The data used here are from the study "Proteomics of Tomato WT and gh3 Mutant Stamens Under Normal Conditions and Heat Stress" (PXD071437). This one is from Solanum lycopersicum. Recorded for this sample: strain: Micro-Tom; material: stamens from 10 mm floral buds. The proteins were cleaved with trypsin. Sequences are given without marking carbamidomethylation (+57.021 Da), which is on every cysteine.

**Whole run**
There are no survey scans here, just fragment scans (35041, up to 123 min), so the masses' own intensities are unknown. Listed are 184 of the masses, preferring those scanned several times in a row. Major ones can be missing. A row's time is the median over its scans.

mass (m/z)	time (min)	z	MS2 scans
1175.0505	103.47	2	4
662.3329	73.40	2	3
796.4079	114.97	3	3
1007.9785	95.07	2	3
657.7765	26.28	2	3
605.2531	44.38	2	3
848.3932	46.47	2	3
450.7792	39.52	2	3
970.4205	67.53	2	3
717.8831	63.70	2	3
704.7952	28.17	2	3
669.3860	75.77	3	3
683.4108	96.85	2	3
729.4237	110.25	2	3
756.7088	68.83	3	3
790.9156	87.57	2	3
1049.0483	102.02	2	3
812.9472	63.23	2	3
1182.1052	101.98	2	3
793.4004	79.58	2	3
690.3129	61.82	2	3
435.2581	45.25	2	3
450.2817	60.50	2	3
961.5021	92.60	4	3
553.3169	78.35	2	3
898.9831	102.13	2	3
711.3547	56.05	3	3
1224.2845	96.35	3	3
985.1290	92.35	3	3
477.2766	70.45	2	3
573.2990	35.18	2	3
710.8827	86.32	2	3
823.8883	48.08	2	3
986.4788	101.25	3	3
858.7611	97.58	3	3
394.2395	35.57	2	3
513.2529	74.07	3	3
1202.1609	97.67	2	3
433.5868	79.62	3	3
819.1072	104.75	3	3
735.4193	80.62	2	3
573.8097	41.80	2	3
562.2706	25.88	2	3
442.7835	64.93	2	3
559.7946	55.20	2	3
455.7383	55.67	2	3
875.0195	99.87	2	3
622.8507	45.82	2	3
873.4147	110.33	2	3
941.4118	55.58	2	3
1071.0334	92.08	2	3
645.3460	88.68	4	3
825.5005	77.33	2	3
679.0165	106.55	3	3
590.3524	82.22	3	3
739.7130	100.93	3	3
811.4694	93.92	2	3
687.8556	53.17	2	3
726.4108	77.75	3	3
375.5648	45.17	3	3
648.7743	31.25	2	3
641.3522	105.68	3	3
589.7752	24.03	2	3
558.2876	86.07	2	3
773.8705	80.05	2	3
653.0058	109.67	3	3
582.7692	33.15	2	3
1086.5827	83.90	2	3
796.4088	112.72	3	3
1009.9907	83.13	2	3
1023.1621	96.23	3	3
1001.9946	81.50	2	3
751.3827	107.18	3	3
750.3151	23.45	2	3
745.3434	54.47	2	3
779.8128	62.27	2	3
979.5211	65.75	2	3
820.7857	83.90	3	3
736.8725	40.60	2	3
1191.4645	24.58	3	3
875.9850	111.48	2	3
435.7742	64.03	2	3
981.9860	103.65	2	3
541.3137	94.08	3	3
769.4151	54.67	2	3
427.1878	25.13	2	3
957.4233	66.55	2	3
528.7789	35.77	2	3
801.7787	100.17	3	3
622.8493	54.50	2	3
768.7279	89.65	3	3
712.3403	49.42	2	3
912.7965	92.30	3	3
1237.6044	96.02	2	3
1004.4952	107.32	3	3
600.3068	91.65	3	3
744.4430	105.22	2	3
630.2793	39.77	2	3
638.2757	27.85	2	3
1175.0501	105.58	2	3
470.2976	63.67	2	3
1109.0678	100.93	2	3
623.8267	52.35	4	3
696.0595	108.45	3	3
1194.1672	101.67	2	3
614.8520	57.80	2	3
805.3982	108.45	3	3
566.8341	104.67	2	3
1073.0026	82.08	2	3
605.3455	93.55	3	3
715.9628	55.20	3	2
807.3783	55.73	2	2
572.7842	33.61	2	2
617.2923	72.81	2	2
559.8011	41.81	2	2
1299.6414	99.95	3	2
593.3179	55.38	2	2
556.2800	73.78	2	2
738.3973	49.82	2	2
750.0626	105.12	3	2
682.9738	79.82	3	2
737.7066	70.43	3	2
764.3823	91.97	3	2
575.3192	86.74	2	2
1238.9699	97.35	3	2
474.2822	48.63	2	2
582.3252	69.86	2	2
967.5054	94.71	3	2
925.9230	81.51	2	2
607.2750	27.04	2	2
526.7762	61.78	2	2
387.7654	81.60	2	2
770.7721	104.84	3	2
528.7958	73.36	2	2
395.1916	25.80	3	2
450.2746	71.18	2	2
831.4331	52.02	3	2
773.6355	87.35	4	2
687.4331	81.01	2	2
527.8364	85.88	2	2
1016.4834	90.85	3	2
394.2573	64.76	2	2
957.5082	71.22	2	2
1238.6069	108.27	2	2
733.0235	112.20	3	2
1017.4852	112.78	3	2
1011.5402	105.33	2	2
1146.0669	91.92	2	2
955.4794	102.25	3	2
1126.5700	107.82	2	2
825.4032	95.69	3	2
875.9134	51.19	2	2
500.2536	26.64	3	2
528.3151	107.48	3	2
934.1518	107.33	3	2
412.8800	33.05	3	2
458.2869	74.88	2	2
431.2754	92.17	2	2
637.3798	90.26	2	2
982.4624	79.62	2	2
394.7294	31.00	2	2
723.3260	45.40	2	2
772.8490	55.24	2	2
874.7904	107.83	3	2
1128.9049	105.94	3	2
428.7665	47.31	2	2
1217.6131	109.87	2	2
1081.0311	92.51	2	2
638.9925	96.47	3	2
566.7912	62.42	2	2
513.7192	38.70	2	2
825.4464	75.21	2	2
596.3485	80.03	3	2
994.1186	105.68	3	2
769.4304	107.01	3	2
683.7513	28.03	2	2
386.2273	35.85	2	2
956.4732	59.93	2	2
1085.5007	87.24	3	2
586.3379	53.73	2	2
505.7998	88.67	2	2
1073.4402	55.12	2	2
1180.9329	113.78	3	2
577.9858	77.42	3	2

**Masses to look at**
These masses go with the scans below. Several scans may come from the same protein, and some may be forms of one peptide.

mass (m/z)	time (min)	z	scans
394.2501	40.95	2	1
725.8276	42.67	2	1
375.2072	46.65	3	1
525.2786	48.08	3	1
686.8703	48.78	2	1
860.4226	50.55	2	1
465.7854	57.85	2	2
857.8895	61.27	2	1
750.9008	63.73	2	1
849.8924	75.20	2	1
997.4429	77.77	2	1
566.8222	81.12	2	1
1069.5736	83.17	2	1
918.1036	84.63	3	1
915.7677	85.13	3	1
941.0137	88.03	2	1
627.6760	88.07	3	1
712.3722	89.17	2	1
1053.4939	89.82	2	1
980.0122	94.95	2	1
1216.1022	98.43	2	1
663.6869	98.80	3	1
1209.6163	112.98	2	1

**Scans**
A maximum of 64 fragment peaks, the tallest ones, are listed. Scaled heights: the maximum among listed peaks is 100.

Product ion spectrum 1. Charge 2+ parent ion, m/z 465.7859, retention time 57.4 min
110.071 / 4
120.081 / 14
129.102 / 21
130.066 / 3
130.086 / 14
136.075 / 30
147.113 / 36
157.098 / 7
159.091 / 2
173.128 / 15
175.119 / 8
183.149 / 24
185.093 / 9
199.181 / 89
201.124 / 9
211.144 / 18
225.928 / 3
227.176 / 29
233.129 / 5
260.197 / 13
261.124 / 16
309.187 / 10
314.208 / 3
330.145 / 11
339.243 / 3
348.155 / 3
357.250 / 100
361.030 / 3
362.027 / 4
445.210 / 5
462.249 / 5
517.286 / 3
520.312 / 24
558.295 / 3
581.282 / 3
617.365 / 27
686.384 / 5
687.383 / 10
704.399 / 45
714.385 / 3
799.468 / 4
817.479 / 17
Call: ILSPYPIK (confidence 99%)
Protein: Dolichyl-diphosphooligosaccharide--protein glycosyltransferase subunit 1 (LOC101250991, A0A3Q7HHX7)
Annotation: y3 = 357.250, a2 = 199.181, y6 = 704.399, y1 = 147.113, immonium Y = 136.075, b2 = 227.176, y5 = 617.365, internal-PI-28 = 183.149, y4 = 520.312, y1-18 = 129.102, internal-PI = 211.144, y7 = 817.479, internal-PY = 261.124, internal-LS-28 = 173.128, y1-17 = 130.086, y2 = 260.197, internal-SPY-18 = 330.145, y5^2 = 309.187, internal-SP = 185.093, internal-LS = 201.124, internal-SP-28 = 157.098, y6-18 = 686.384, internal-SPYP = 445.210, internal-PY-28 = 233.129, y7-18 = 799.468, b3 = 314.208, internal-SPY = 348.155

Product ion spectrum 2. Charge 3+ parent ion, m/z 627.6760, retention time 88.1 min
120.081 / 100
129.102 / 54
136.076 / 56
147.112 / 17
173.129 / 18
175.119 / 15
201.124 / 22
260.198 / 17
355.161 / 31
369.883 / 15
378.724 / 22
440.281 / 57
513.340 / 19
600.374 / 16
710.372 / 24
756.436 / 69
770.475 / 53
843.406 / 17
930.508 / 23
Call: GAPEQIIELCGLSGPVLK (confidence 90%)
Protein: Plasma membrane ATPase (LOC101247697, A0A3Q7J3K8)
Annotation: y1-18 = 129.102, y8 = 770.475, b4 = 355.161, internal-PEQIIE = 710.372, y9 = 930.508, y5 = 513.340, y1 = 147.112, y2 = 260.198, y6 = 600.374

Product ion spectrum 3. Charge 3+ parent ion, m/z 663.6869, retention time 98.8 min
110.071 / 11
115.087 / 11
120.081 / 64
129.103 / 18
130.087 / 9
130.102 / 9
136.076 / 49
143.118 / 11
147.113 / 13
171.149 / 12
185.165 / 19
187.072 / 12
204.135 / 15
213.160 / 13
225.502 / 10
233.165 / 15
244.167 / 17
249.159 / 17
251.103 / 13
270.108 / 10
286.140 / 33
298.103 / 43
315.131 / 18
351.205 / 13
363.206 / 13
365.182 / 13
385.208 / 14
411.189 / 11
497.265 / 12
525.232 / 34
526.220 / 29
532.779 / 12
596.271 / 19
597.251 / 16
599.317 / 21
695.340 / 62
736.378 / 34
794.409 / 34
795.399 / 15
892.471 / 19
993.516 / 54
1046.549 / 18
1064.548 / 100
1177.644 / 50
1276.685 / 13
Call: QGELDAVVIATGVHTFFGK (confidence 99%)
Protein: Plasma membrane ATPase (LOC101247697, A0A3Q7J3K8)
Annotation: y10 = 1064.548, immonium F = 120.081, b7-18 = 695.340, y9 = 993.516, y11 = 1177.644, b3-17 = 298.103, y6 = 736.378, b5-18 = 525.232, b8-18 = 794.409, internal-DAV = 286.140, b5-17 = 526.220, y5 = 599.317, internal-VI-28 = 185.165, y8 = 892.471, b6-18 = 596.271, b3 = 315.131, y10-18 = 1046.549, y1-18 = 129.103, b6-17 = 597.251, b8-17 = 795.399, y2 = 204.135, internal-DAVV = 385.208, y1 = 147.113, y3 = 351.205, internal-VI = 213.160, y12 = 1276.685, y9^2 = 497.265, internal-GE = 187.072, y10^2 = 532.779, b4-17 = 411.189, immonium H = 110.071, y1-17 = 130.087

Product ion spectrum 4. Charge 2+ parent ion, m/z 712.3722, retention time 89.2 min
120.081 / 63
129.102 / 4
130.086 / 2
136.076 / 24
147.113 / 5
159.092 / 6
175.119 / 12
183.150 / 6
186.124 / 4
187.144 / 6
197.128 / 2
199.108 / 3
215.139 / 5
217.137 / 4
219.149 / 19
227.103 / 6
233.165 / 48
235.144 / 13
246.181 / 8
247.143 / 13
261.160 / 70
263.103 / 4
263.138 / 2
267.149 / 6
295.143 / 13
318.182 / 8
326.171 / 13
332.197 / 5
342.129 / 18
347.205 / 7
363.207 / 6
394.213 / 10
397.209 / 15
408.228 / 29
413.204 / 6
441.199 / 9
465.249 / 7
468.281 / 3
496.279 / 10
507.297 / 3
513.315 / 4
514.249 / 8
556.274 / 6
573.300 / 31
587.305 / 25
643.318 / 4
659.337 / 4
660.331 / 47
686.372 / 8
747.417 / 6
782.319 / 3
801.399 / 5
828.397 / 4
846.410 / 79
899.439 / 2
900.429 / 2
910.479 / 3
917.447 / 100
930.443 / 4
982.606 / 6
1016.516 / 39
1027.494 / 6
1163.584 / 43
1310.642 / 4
Call: IFFVAWSPETAR (confidence 99%)
Protein: ADF-H domain-containing protein (LOC101251338, A0A3Q7ICI7)
Annotation: y8 = 917.447, y7 = 846.410, b2 = 261.160, immonium F = 120.081, a2 = 233.165, y6 = 660.331, y10 = 1163.584, y9 = 1016.516, y5 = 573.300, b3 = 408.228, internal-FV-28 = 219.149, internal-FV = 247.143, internal-FF = 295.143, y1 = 175.119, internal-FFV = 394.213, internal-FVA = 318.182, internal-FFVA = 465.249, y3 = 347.205, immonium W = 159.092, internal-PE = 227.103, y5-17 = 556.274, internal-FF-28 = 267.149, y7-18 = 828.397, y11 = 1310.642, b4 = 507.297, internal-PE-28 = 199.108, y8-18 = 899.439, y8-17 = 900.429

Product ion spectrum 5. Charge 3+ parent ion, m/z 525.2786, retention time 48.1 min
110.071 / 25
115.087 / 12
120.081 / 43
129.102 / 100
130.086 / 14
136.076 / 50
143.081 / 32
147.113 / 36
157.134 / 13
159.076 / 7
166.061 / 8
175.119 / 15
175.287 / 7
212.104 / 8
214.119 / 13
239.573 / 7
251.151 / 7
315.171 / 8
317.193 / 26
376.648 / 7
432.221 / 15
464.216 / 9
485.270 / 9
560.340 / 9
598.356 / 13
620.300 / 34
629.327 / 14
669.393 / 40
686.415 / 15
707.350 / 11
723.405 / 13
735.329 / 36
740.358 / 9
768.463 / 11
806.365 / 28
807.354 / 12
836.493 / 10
Call: KADIGIAVADSTDAAR (confidence 99%)
Protein: Plasma membrane ATPase (LOC101247697, A0A3Q7J3K8)
Annotation: b7 = 669.393, y7 = 735.329, y6 = 620.300, y8 = 806.365, y3 = 317.193, y4 = 432.221, y1 = 175.119, b13^2 = 629.327, b6 = 598.356, b8 = 768.463, b5 = 485.270, b3 = 315.171

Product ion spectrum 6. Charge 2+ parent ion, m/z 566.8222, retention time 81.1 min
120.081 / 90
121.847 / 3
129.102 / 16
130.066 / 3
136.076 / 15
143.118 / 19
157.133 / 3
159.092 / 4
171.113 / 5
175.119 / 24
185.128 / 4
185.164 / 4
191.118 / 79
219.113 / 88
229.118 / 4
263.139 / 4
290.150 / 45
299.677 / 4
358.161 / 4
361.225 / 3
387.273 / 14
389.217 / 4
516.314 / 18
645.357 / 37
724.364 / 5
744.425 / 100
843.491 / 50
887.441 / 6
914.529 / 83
Call: AFAVVEELVR (confidence 99%)
Protein: Dolichyl-diphosphooligosaccharide--protein glycosyltransferase subunit 1 (LOC101250991, A0A3Q7HHX7)
Annotation: y6 = 744.425, immonium F = 120.081, b2 = 219.113, y8 = 914.529, a2 = 191.118, y7 = 843.491, b3 = 290.150, y5 = 645.357, y1 = 175.119, internal-AV-28 = 143.118, y4 = 516.314, y3 = 387.273, internal-AV = 171.113, internal-VEE = 358.161, b4 = 389.217, internal-VE = 229.118, a4 = 361.225

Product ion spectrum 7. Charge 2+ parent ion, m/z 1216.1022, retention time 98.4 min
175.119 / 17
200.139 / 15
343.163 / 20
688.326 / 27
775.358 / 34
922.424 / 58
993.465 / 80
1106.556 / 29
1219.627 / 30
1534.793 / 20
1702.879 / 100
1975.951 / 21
Call: VENIGESPASEVLLAFSPTEADR (confidence 99%)
Protein: Dolichyl-diphosphooligosaccharide--protein glycosyltransferase subunit 1 (LOC101250991, A0A3Q7HHX7)
Annotation: y16 = 1702.879, y9 = 993.465, y8 = 922.424, y7 = 775.358, y11 = 1219.627, y10 = 1106.556, y6 = 688.326, y19 = 1975.951, y14 = 1534.793, b3 = 343.163, y1 = 175.119

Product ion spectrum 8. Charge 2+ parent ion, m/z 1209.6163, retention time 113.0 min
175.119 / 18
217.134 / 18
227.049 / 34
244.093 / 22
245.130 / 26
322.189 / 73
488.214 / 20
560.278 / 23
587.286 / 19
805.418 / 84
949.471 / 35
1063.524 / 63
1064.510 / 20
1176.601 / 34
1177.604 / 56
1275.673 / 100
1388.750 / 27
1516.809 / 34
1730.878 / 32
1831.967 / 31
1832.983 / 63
Call: unassigned

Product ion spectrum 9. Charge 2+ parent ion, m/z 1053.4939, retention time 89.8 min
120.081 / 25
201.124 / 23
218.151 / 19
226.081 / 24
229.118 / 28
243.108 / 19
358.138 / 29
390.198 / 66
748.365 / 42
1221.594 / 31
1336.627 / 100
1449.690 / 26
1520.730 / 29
Call: VENQDAIDTCIVNMLGDAK (confidence 90%)
Protein: Plasma membrane ATPase (LOC101247697, A0A3Q7J3K8)
Annotation: y12 = 1336.627, y4 = 390.198, y7 = 748.365, y11 = 1221.594, internal-NQD = 358.138, y14 = 1520.730, b2 = 229.118, y13 = 1449.690, a2 = 201.124, internal-NQ = 243.108, y2 = 218.151

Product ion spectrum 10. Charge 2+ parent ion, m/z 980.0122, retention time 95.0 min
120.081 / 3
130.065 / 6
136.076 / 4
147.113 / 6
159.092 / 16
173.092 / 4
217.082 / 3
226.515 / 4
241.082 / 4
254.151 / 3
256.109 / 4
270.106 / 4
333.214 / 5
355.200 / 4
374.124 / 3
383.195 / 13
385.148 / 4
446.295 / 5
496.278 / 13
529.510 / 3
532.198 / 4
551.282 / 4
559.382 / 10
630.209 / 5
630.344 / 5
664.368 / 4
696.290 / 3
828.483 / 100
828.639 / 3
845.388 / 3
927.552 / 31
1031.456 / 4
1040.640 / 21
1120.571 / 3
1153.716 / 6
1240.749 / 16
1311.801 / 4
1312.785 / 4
Call: WSEEDASLLVPGDLISVK picked at isotope +1 (confidence 99%)
Protein: Plasma membrane ATPase (LOC101247697, A0A3Q7J3K8)
Annotation: y8 = 828.483, y9 = 927.552, y10 = 1040.640, y12 = 1240.749, immonium W = 159.092, internal-PGDLI = 496.278, internal-PGDL = 383.195, y5 = 559.382, y11 = 1153.716, y1 = 147.113, y3 = 333.214, y4 = 446.295, b4 = 532.198, b3-18 = 385.148, b2-18 = 256.109, y13 = 1311.801, internal-PGD = 270.106, b9 = 1031.456, internal-SE = 217.082, internal-VPG = 254.151

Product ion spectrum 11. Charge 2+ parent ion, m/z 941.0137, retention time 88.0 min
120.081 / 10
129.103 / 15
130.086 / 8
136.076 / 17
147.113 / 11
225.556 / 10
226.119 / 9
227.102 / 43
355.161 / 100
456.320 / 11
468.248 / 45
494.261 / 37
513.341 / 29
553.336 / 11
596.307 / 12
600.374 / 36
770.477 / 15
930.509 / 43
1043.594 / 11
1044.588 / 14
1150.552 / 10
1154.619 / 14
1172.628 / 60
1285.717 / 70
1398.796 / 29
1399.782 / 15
The same neutral mass as scan 2, at another charge and at about the same time. The peaks in common include that scan's b4, y1, y5, y6, y8 and y9.
Call: GAPEQIIELCGLSGPVLK (confidence 99%)
Protein: Plasma membrane ATPase (LOC101247697, A0A3Q7J3K8)
Annotation: b4 = 355.161, y12 = 1285.717, y11 = 1172.628, internal-PEQI = 468.248, y9 = 930.509, internal-PE = 227.102, y6 = 600.374, y5 = 513.341, y13 = 1398.796, y8 = 770.477, y1-18 = 129.103, y11-18 = 1154.619, b6 = 596.307, y10 = 1043.594, y4 = 456.320, y1 = 147.113, b11-18 = 1150.552, b3 = 226.119, y1-17 = 130.086

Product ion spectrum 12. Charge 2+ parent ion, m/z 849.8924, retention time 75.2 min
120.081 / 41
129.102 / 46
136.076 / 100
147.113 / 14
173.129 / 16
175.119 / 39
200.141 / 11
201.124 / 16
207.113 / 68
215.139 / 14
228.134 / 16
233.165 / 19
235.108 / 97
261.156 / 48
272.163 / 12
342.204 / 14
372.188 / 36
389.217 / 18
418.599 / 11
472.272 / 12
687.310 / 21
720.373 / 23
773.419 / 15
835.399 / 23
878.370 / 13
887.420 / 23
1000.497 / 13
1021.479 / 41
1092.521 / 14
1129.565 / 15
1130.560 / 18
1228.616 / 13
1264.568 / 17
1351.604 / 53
Call: YALSGDAWDSMIQNK (confidence 99%)
Protein: Plasma membrane ATPase (LOC101247697, A0A3Q7J3K8)
Annotation: immonium Y = 136.076, b2 = 235.108, a2 = 207.113, y12 = 1351.604, y2 = 261.156, y1-18 = 129.102, y8 = 1021.479, y3-17 = 372.188, y7 = 835.399, y6 = 720.373, y3 = 389.217, y11 = 1264.568, internal-LS = 201.124, internal-LS-28 = 173.129, y9 = 1092.521, y1 = 147.113, internal-ALS = 272.163
Another precursor seems to contribute: LEVQVEISLPDENGR (2+), giving y1 = 175.119, b3 = 342.204, y6 = 687.310, y8 = 887.420, y11 = 1228.616

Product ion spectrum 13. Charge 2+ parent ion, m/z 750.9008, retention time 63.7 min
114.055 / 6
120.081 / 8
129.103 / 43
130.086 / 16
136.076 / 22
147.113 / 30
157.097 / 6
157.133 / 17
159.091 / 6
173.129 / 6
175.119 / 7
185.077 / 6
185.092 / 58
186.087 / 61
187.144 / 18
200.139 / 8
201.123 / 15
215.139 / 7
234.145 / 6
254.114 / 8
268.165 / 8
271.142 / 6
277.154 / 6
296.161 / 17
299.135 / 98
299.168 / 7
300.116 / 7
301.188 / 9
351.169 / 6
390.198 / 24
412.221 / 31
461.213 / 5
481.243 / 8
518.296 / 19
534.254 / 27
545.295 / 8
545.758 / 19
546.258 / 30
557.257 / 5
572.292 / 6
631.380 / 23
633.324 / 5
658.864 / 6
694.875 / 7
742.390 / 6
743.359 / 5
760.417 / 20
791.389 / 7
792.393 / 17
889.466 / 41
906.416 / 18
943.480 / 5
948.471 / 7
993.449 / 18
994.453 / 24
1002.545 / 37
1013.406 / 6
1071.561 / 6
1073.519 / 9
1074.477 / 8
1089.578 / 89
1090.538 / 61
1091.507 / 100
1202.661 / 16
Call: (+42.01)-AANLSLEELKNEK (confidence 99%)
Protein: Plasma membrane ATPase (LOC101247697, A0A3Q7J3K8)
Annotation: b3 = 299.135, y9 = 1089.578, internal-AN = 186.087, b2 = 185.092, y1-18 = 129.103, y7 = 889.466, y8 = 1002.545, b4 = 412.221, y1 = 147.113, y3 = 390.198, y5 = 631.380, y6 = 760.417, y4 = 518.296, y1-17 = 130.086, y10 = 1202.661, internal-LS = 201.123, b5-18 = 481.243, y9^2 = 545.295, precursor-17^2 = 742.390, a2 = 157.097, y9-18 = 1071.561, b1 = 114.055, internal-LS-28 = 173.129, a3 = 271.142, y11^2 = 658.864

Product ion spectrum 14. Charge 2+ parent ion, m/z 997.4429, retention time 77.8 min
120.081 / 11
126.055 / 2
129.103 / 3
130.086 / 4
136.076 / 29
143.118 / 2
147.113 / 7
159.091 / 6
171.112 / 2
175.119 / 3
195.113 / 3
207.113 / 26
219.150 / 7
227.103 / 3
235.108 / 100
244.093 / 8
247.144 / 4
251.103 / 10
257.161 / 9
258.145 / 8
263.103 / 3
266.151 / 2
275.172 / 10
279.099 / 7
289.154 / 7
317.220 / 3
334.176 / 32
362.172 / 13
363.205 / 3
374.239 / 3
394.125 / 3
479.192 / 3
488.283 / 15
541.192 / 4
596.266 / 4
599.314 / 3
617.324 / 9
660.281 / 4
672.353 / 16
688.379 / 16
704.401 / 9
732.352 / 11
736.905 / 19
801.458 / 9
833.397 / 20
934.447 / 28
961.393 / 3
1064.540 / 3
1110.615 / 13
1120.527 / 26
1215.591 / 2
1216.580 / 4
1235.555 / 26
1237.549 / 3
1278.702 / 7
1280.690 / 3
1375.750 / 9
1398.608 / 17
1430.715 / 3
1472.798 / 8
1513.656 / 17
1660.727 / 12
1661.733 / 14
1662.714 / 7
Call: YAVFDYDWTTDENVQK (confidence 99%)
Protein: ADF-H domain-containing protein (LOC101251338, A0A3Q7ICI7)
Annotation: b2 = 235.108, b3 = 334.176, immonium Y = 136.076, y8 = 934.447, y10 = 1235.555, a2 = 207.113, y9 = 1120.527, y7 = 833.397, y11 = 1398.608, y12 = 1513.656, y4 = 488.283, y13 isotope = 1661.733, internal-VFD = 362.172, y13 = 1660.727, immonium F = 120.081, y6 = 732.352, y2 = 275.172, internal-DY-28 = 251.103, y5 = 617.324, y2-18 = 257.161, internal-EN = 244.093, y2-17 = 258.145, internal-DY = 279.099, y1 = 147.113, internal-VF-28 = 219.150, immonium W = 159.091, internal-VF = 247.144, y1-17 = 130.086, b5 = 596.266, internal-FDYD = 541.192, internal-FD = 263.103, y5-18 = 599.314, y3 = 374.239, y1-18 = 129.103, internal-DYD = 394.125, internal-AV = 171.112, internal-AV-28 = 143.118

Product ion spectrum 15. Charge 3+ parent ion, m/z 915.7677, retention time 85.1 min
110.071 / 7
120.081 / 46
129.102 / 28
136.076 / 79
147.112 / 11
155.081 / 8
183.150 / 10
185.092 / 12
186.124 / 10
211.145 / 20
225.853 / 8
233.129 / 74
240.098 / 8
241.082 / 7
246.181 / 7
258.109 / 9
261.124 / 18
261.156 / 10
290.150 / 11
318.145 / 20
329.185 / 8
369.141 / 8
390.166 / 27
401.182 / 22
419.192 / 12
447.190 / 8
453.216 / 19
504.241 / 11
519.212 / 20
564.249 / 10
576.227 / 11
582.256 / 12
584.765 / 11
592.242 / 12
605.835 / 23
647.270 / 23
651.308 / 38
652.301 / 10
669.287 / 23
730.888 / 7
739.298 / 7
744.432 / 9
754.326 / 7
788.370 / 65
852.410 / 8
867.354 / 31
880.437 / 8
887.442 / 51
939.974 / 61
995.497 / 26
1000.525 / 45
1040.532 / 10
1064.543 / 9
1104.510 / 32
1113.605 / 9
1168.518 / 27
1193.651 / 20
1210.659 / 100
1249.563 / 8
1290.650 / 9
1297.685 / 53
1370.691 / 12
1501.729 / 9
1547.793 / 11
Call: YGPYEEQPSFSYSPIIVHFENNK (confidence 98%)
Protein: Dolichyl-diphosphooligosaccharide--protein glycosyltransferase subunit 1 (LOC101250991, A0A3Q7HHX7)
Annotation: y10 = 1210.659, immonium Y = 136.076, internal-PY-28 = 233.129, y6 = 788.370, y16^2 = 939.974, y11 = 1297.685, y7 = 887.442, immonium F = 120.081, y8 = 1000.525, y5 = 651.308, b7 = 867.354, y1-18 = 129.102, internal-PYE = 390.166, y17-17^2 = 995.497, y10^2 = 605.835, internal-PYEEQ = 647.270, internal-PSFSYS = 669.287, internal-PI = 211.145, b3 = 318.145, internal-PYEE = 519.212, internal-PY = 261.124, internal-PS = 185.092, b5-18 = 592.242, internal-PSFSY = 582.256, internal-PSFS = 419.192, y4 = 504.241, y1 = 147.112, a3 = 290.150, y13 = 1547.793, internal-PI-28 = 183.150, y2 = 261.156, internal-EQ = 258.109, y9 = 1113.605, internal-GP = 155.081, internal-GPYE = 447.190, internal-EQ-18 = 240.098, y12^2 = 730.888, immonium H = 110.071, b6 = 739.298

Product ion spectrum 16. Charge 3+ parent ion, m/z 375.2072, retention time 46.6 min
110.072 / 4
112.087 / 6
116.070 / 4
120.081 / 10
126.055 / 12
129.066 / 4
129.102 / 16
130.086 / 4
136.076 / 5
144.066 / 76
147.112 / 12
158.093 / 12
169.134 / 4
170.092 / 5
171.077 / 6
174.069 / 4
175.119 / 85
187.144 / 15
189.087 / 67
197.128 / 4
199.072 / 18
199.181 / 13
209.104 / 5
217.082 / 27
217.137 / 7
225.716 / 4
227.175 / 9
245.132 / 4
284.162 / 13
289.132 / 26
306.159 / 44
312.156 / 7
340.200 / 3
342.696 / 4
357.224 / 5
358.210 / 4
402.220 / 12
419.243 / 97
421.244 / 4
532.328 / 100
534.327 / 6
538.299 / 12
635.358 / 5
Call: none found

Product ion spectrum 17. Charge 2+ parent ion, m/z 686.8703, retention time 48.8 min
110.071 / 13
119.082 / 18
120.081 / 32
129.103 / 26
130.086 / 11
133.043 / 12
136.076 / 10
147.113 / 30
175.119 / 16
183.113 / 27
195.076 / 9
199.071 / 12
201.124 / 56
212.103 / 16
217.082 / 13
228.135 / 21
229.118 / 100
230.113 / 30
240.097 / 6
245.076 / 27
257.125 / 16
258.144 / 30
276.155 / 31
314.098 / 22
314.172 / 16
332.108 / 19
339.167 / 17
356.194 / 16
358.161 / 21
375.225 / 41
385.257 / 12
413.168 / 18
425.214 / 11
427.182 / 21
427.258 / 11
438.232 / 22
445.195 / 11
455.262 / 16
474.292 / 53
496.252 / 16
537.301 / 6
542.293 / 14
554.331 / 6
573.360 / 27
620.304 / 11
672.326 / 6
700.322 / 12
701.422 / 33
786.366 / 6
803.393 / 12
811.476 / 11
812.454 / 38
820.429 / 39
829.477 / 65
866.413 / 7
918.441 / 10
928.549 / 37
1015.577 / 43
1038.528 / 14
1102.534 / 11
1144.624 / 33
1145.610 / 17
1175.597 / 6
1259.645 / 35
Call: IDESVQQVVVEK (confidence 99%)
Protein: ADF-H domain-containing protein (LOC101251338, A0A3Q7ICI7)
Annotation: b2 = 229.118, y7 = 829.477, a2 = 201.124, y4 = 474.292, y9 = 1015.577, y3 = 375.225, y7-17 = 812.454, y8 = 928.549, y11 = 1259.645, y6 = 701.422, y10 = 1144.624, y2 = 276.155, y1 = 147.113, y2-18 = 258.144, internal-DE = 245.076, y5 = 573.360, y1-18 = 129.103, internal-DES-18 = 314.098, b3 = 358.161, internal-VQ = 228.135, b4-18 = 427.182, internal-DES = 332.108, internal-VQQV = 455.262, internal-VQQ = 356.194, internal-QQ = 257.125, internal-ES = 217.082, internal-ES-18 = 199.071, y7-18 = 811.476, y1-17 = 130.086, internal-VVVE = 427.258, b4 = 445.195, b6 = 672.326

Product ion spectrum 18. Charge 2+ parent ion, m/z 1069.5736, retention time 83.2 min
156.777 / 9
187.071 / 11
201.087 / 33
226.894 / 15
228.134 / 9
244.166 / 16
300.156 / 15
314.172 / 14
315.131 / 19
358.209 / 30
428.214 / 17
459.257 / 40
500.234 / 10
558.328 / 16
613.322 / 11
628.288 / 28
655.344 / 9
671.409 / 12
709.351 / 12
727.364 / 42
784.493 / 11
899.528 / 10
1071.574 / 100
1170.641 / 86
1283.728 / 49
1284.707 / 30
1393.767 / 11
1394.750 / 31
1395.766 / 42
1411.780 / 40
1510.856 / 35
Call: none found

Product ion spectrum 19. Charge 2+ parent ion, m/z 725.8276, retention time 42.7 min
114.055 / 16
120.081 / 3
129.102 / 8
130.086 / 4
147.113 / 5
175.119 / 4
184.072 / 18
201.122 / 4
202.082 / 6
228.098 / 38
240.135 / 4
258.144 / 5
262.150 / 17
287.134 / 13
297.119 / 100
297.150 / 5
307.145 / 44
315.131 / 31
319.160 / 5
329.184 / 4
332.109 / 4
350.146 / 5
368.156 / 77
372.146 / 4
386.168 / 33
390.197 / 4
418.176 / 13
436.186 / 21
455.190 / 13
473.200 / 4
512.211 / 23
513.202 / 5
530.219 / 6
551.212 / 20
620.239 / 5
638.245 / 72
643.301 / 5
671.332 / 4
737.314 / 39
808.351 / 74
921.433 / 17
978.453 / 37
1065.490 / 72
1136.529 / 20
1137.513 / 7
Call: (+42.01)-ANSASGIAVSDECK (confidence 99%)
Protein: ADF-H domain-containing protein (LOC101251338, A0A3Q7ICI7)
Annotation: b3-18 = 297.119, b4-18 = 368.156, y7 = 808.351, y5 = 638.245, y10 = 1065.490, y2 = 307.145, y6 = 737.314, b2 = 228.098, y9 = 978.453, b4 = 386.168, b3 = 315.131, b6-18 = 512.211, y3 = 436.186, y4 = 551.212, y11 = 1136.529, internal-NS-18 = 184.072, y8 = 921.433, b1 = 114.055, a3 = 287.134, y3-18 = 418.176, b5-18 = 455.190, y1-18 = 129.102, internal-NS = 202.082, b6 = 530.219, y5-18 = 620.239, internal-SGI = 258.144, b7 = 643.301, y1 = 147.113, b5 = 473.200, y1-17 = 130.086, internal-SDE = 332.109, internal-ASGI = 329.184, internal-SGI-18 = 240.135

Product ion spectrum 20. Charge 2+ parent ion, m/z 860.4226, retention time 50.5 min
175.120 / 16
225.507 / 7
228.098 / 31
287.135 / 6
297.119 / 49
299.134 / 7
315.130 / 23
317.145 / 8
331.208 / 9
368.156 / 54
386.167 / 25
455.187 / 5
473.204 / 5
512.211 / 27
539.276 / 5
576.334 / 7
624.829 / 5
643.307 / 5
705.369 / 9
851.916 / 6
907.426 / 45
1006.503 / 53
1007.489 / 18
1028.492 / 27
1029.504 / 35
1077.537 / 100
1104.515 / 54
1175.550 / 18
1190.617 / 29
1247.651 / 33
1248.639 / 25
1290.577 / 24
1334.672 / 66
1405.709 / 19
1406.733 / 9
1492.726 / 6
Against scan 19, this peptide measures about 269.19 Da heavier. The peaks in common include scan 19's b2, b3, b4, b5 and b7. Moved by the same mass: that scan's y2 to 576.334 (y4 here), y3 to 705.369 (y5 here), y5 to 907.426 (y7 here), y6 to 1006.503 (y8 here), y7 to 1077.537 (y9 here).
Call: (+42.01)-ANSASGIAVSDECKLR (confidence 99%)
Protein: ADF-H domain-containing protein (LOC101251338, A0A3Q7ICI7)
Annotation: y9 = 1077.537, y12 = 1334.672, b4-18 = 368.156, y8 = 1006.503, b3-18 = 297.119, y7 = 907.426, y11 = 1247.651, b2 = 228.098, y10 = 1190.617, b6-18 = 512.211, b4 = 386.167, b3 = 315.130, y13 = 1405.709, y1 = 175.120, y5 = 705.369, y4 = 576.334, precursor-17^2 = 851.916, y14 = 1492.726, a3 = 287.135, b7 = 643.307, y9^2 = 539.276, b5 = 473.204, b5-18 = 455.187

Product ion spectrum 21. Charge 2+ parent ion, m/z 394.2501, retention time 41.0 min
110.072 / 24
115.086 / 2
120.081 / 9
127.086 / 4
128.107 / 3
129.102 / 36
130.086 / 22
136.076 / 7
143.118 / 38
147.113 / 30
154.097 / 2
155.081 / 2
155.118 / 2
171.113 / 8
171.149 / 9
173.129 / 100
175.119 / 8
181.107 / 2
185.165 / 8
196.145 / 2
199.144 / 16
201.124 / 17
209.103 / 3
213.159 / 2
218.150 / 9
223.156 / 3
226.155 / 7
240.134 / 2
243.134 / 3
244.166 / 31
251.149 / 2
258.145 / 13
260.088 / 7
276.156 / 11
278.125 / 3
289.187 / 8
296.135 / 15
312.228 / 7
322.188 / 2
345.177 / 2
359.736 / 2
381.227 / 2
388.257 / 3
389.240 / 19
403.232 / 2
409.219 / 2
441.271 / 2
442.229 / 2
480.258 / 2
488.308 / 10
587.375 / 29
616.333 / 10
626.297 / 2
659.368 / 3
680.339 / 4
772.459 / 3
Call: TVVVLEK (confidence 99%)
Protein: Dolichyl-diphosphooligosaccharide--protein glycosyltransferase subunit 1 (LOC101250991, A0A3Q7HHX7)
Annotation: a2 = 173.129, y1-18 = 129.102, y1 = 147.113, y5 = 587.375, y1-17 = 130.086, y3 = 389.240, b2 = 201.124, internal-VV = 199.144, y2-18 = 258.145, y2 = 276.156, y4 = 488.308, internal-VV-28 = 171.149, internal-VL-28 = 185.165, internal-VVL = 312.228, internal-LE = 243.134, internal-VVLE = 441.271, internal-VL = 213.159

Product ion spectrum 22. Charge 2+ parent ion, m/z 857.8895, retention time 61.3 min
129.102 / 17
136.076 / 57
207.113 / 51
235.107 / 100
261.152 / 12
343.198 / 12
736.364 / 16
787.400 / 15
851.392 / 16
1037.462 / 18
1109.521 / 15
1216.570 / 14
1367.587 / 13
Relative to scan 12, this peptide measures about 15.99 Da heavier. Shared peaks include scan 12's b2 and y2. Shifted by that mass: that scan's y6 to 736.364, y7 to 851.392, y8 to 1037.462, y12 to 1367.587.
Call: YALSGDAWDSM(+15.99)IQNK (confidence 90%)
Protein: Plasma membrane ATPase (LOC101247697, A0A3Q7J3K8)
Annotation: b2 = 235.107, immonium Y = 136.076, a2 = 207.113, y8 = 1037.462, y1-18 = 129.102, y6 = 736.364, y7 = 851.392, y12 = 1367.587, y2 = 261.152

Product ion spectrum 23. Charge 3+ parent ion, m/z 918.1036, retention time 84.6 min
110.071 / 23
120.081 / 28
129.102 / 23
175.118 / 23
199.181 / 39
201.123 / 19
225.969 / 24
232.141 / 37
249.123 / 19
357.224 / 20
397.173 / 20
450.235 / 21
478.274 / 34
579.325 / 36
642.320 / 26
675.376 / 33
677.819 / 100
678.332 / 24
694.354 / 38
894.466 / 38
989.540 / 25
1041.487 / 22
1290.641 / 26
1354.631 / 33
Call: ELDGVQVELQATDPSEM(+15.99)SLDTFVGR (confidence 90%)
Protein: ADF-H domain-containing protein (LOC101251338, A0A3Q7ICI7)
Annotation: y12^2 = 677.819, y8 = 894.466, y6 = 694.354, y2 = 232.141, y5 = 579.325, y4 = 478.274, y12 = 1354.631, immonium F = 120.081, y12-64 = 1290.641, y1 = 175.118, b4-18 = 397.173, internal-SL = 201.123, internal-TF = 249.123

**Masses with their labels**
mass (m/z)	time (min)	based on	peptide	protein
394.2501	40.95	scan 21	TVVVLEK	Dolichyl-diphosphooligosaccharide--protein glycosyltransferase subunit 1 (A0A3Q7HHX7)
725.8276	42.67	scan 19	(+42.01)-ANSASGIAVSDECK	ADF-H domain-containing protein (A0A3Q7ICI7)
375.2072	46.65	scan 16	unknown	-
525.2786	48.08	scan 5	KADIGIAVADSTDAAR	Plasma membrane ATPase (A0A3Q7J3K8)
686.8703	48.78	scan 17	IDESVQQVVVEK	ADF-H domain-containing protein (A0A3Q7ICI7)
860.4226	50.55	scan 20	(+42.01)-ANSASGIAVSDECKLR	ADF-H domain-containing protein (A0A3Q7ICI7)
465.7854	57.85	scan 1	ILSPYPIK	Dolichyl-diphosphooligosaccharide--protein glycosyltransferase subunit 1 (A0A3Q7HHX7)
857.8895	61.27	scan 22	YALSGDAWDSM(+15.99)IQNK	Plasma membrane ATPase (A0A3Q7J3K8)
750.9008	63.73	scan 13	(+42.01)-AANLSLEELKNEK	Plasma membrane ATPase (A0A3Q7J3K8)
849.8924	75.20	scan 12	YALSGDAWDSMIQNK	Plasma membrane ATPase (A0A3Q7J3K8)
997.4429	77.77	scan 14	YAVFDYDWTTDENVQK	ADF-H domain-containing protein (A0A3Q7ICI7)
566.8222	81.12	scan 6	AFAVVEELVR	Dolichyl-diphosphooligosaccharide--protein glycosyltransferase subunit 1 (A0A3Q7HHX7)
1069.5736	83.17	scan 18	unknown	-
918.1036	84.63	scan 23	ELDGVQVELQATDPSEM(+15.99)SLDTFVGR	ADF-H domain-containing protein (A0A3Q7ICI7)
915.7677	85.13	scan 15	YGPYEEQPSFSYSPIIVHFENNK	Dolichyl-diphosphooligosaccharide--protein glycosyltransferase subunit 1 (A0A3Q7HHX7)
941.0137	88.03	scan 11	GAPEQIIELCGLSGPVLK	Plasma membrane ATPase (A0A3Q7J3K8)
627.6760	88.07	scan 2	GAPEQIIELCGLSGPVLK	Plasma membrane ATPase (A0A3Q7J3K8)
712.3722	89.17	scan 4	IFFVAWSPETAR	ADF-H domain-containing protein (A0A3Q7ICI7)
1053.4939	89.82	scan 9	VENQDAIDTCIVNMLGDAK	Plasma membrane ATPase (A0A3Q7J3K8)
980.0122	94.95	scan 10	WSEEDASLLVPGDLISVK picked at isotope +1	Plasma membrane ATPase (A0A3Q7J3K8)
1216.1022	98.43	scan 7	VENIGESPASEVLLAFSPTEADR	Dolichyl-diphosphooligosaccharide--protein glycosyltransferase subunit 1 (A0A3Q7HHX7)
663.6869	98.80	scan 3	QGELDAVVIATGVHTFFGK	Plasma membrane ATPase (A0A3Q7J3K8)
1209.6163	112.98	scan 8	unknown	-

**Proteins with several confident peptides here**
- Scans 1, 6, 7, 15 and 21: 5 peptides of Dolichyl-diphosphooligosaccharide--protein glycosyltransferase subunit 1 (LOC101250991, A0A3Q7HHX7). These scans cover residues 76-98, 185-192, 223-255 and 429-435 of its 491 residues.
- Scans 2, 3, 5, 9, 10, 11, 12, 13 and 22: 7 peptides of Plasma membrane ATPase (LOC101247697, A0A3Q7J3K8). These scans cover residues 2-14, 143-160, 207-225, 371-389, 427-444, 601-616 and 846-860 of its 924 residues.
- Scans 4, 14, 17, 19, 20 and 23: 6 peptides of ADF-H domain-containing protein (LOC101251338, A0A3Q7ICI7). These scans cover residues 2-17, 34-45, 67-82, 85-96 and 113-137 of its 139 residues.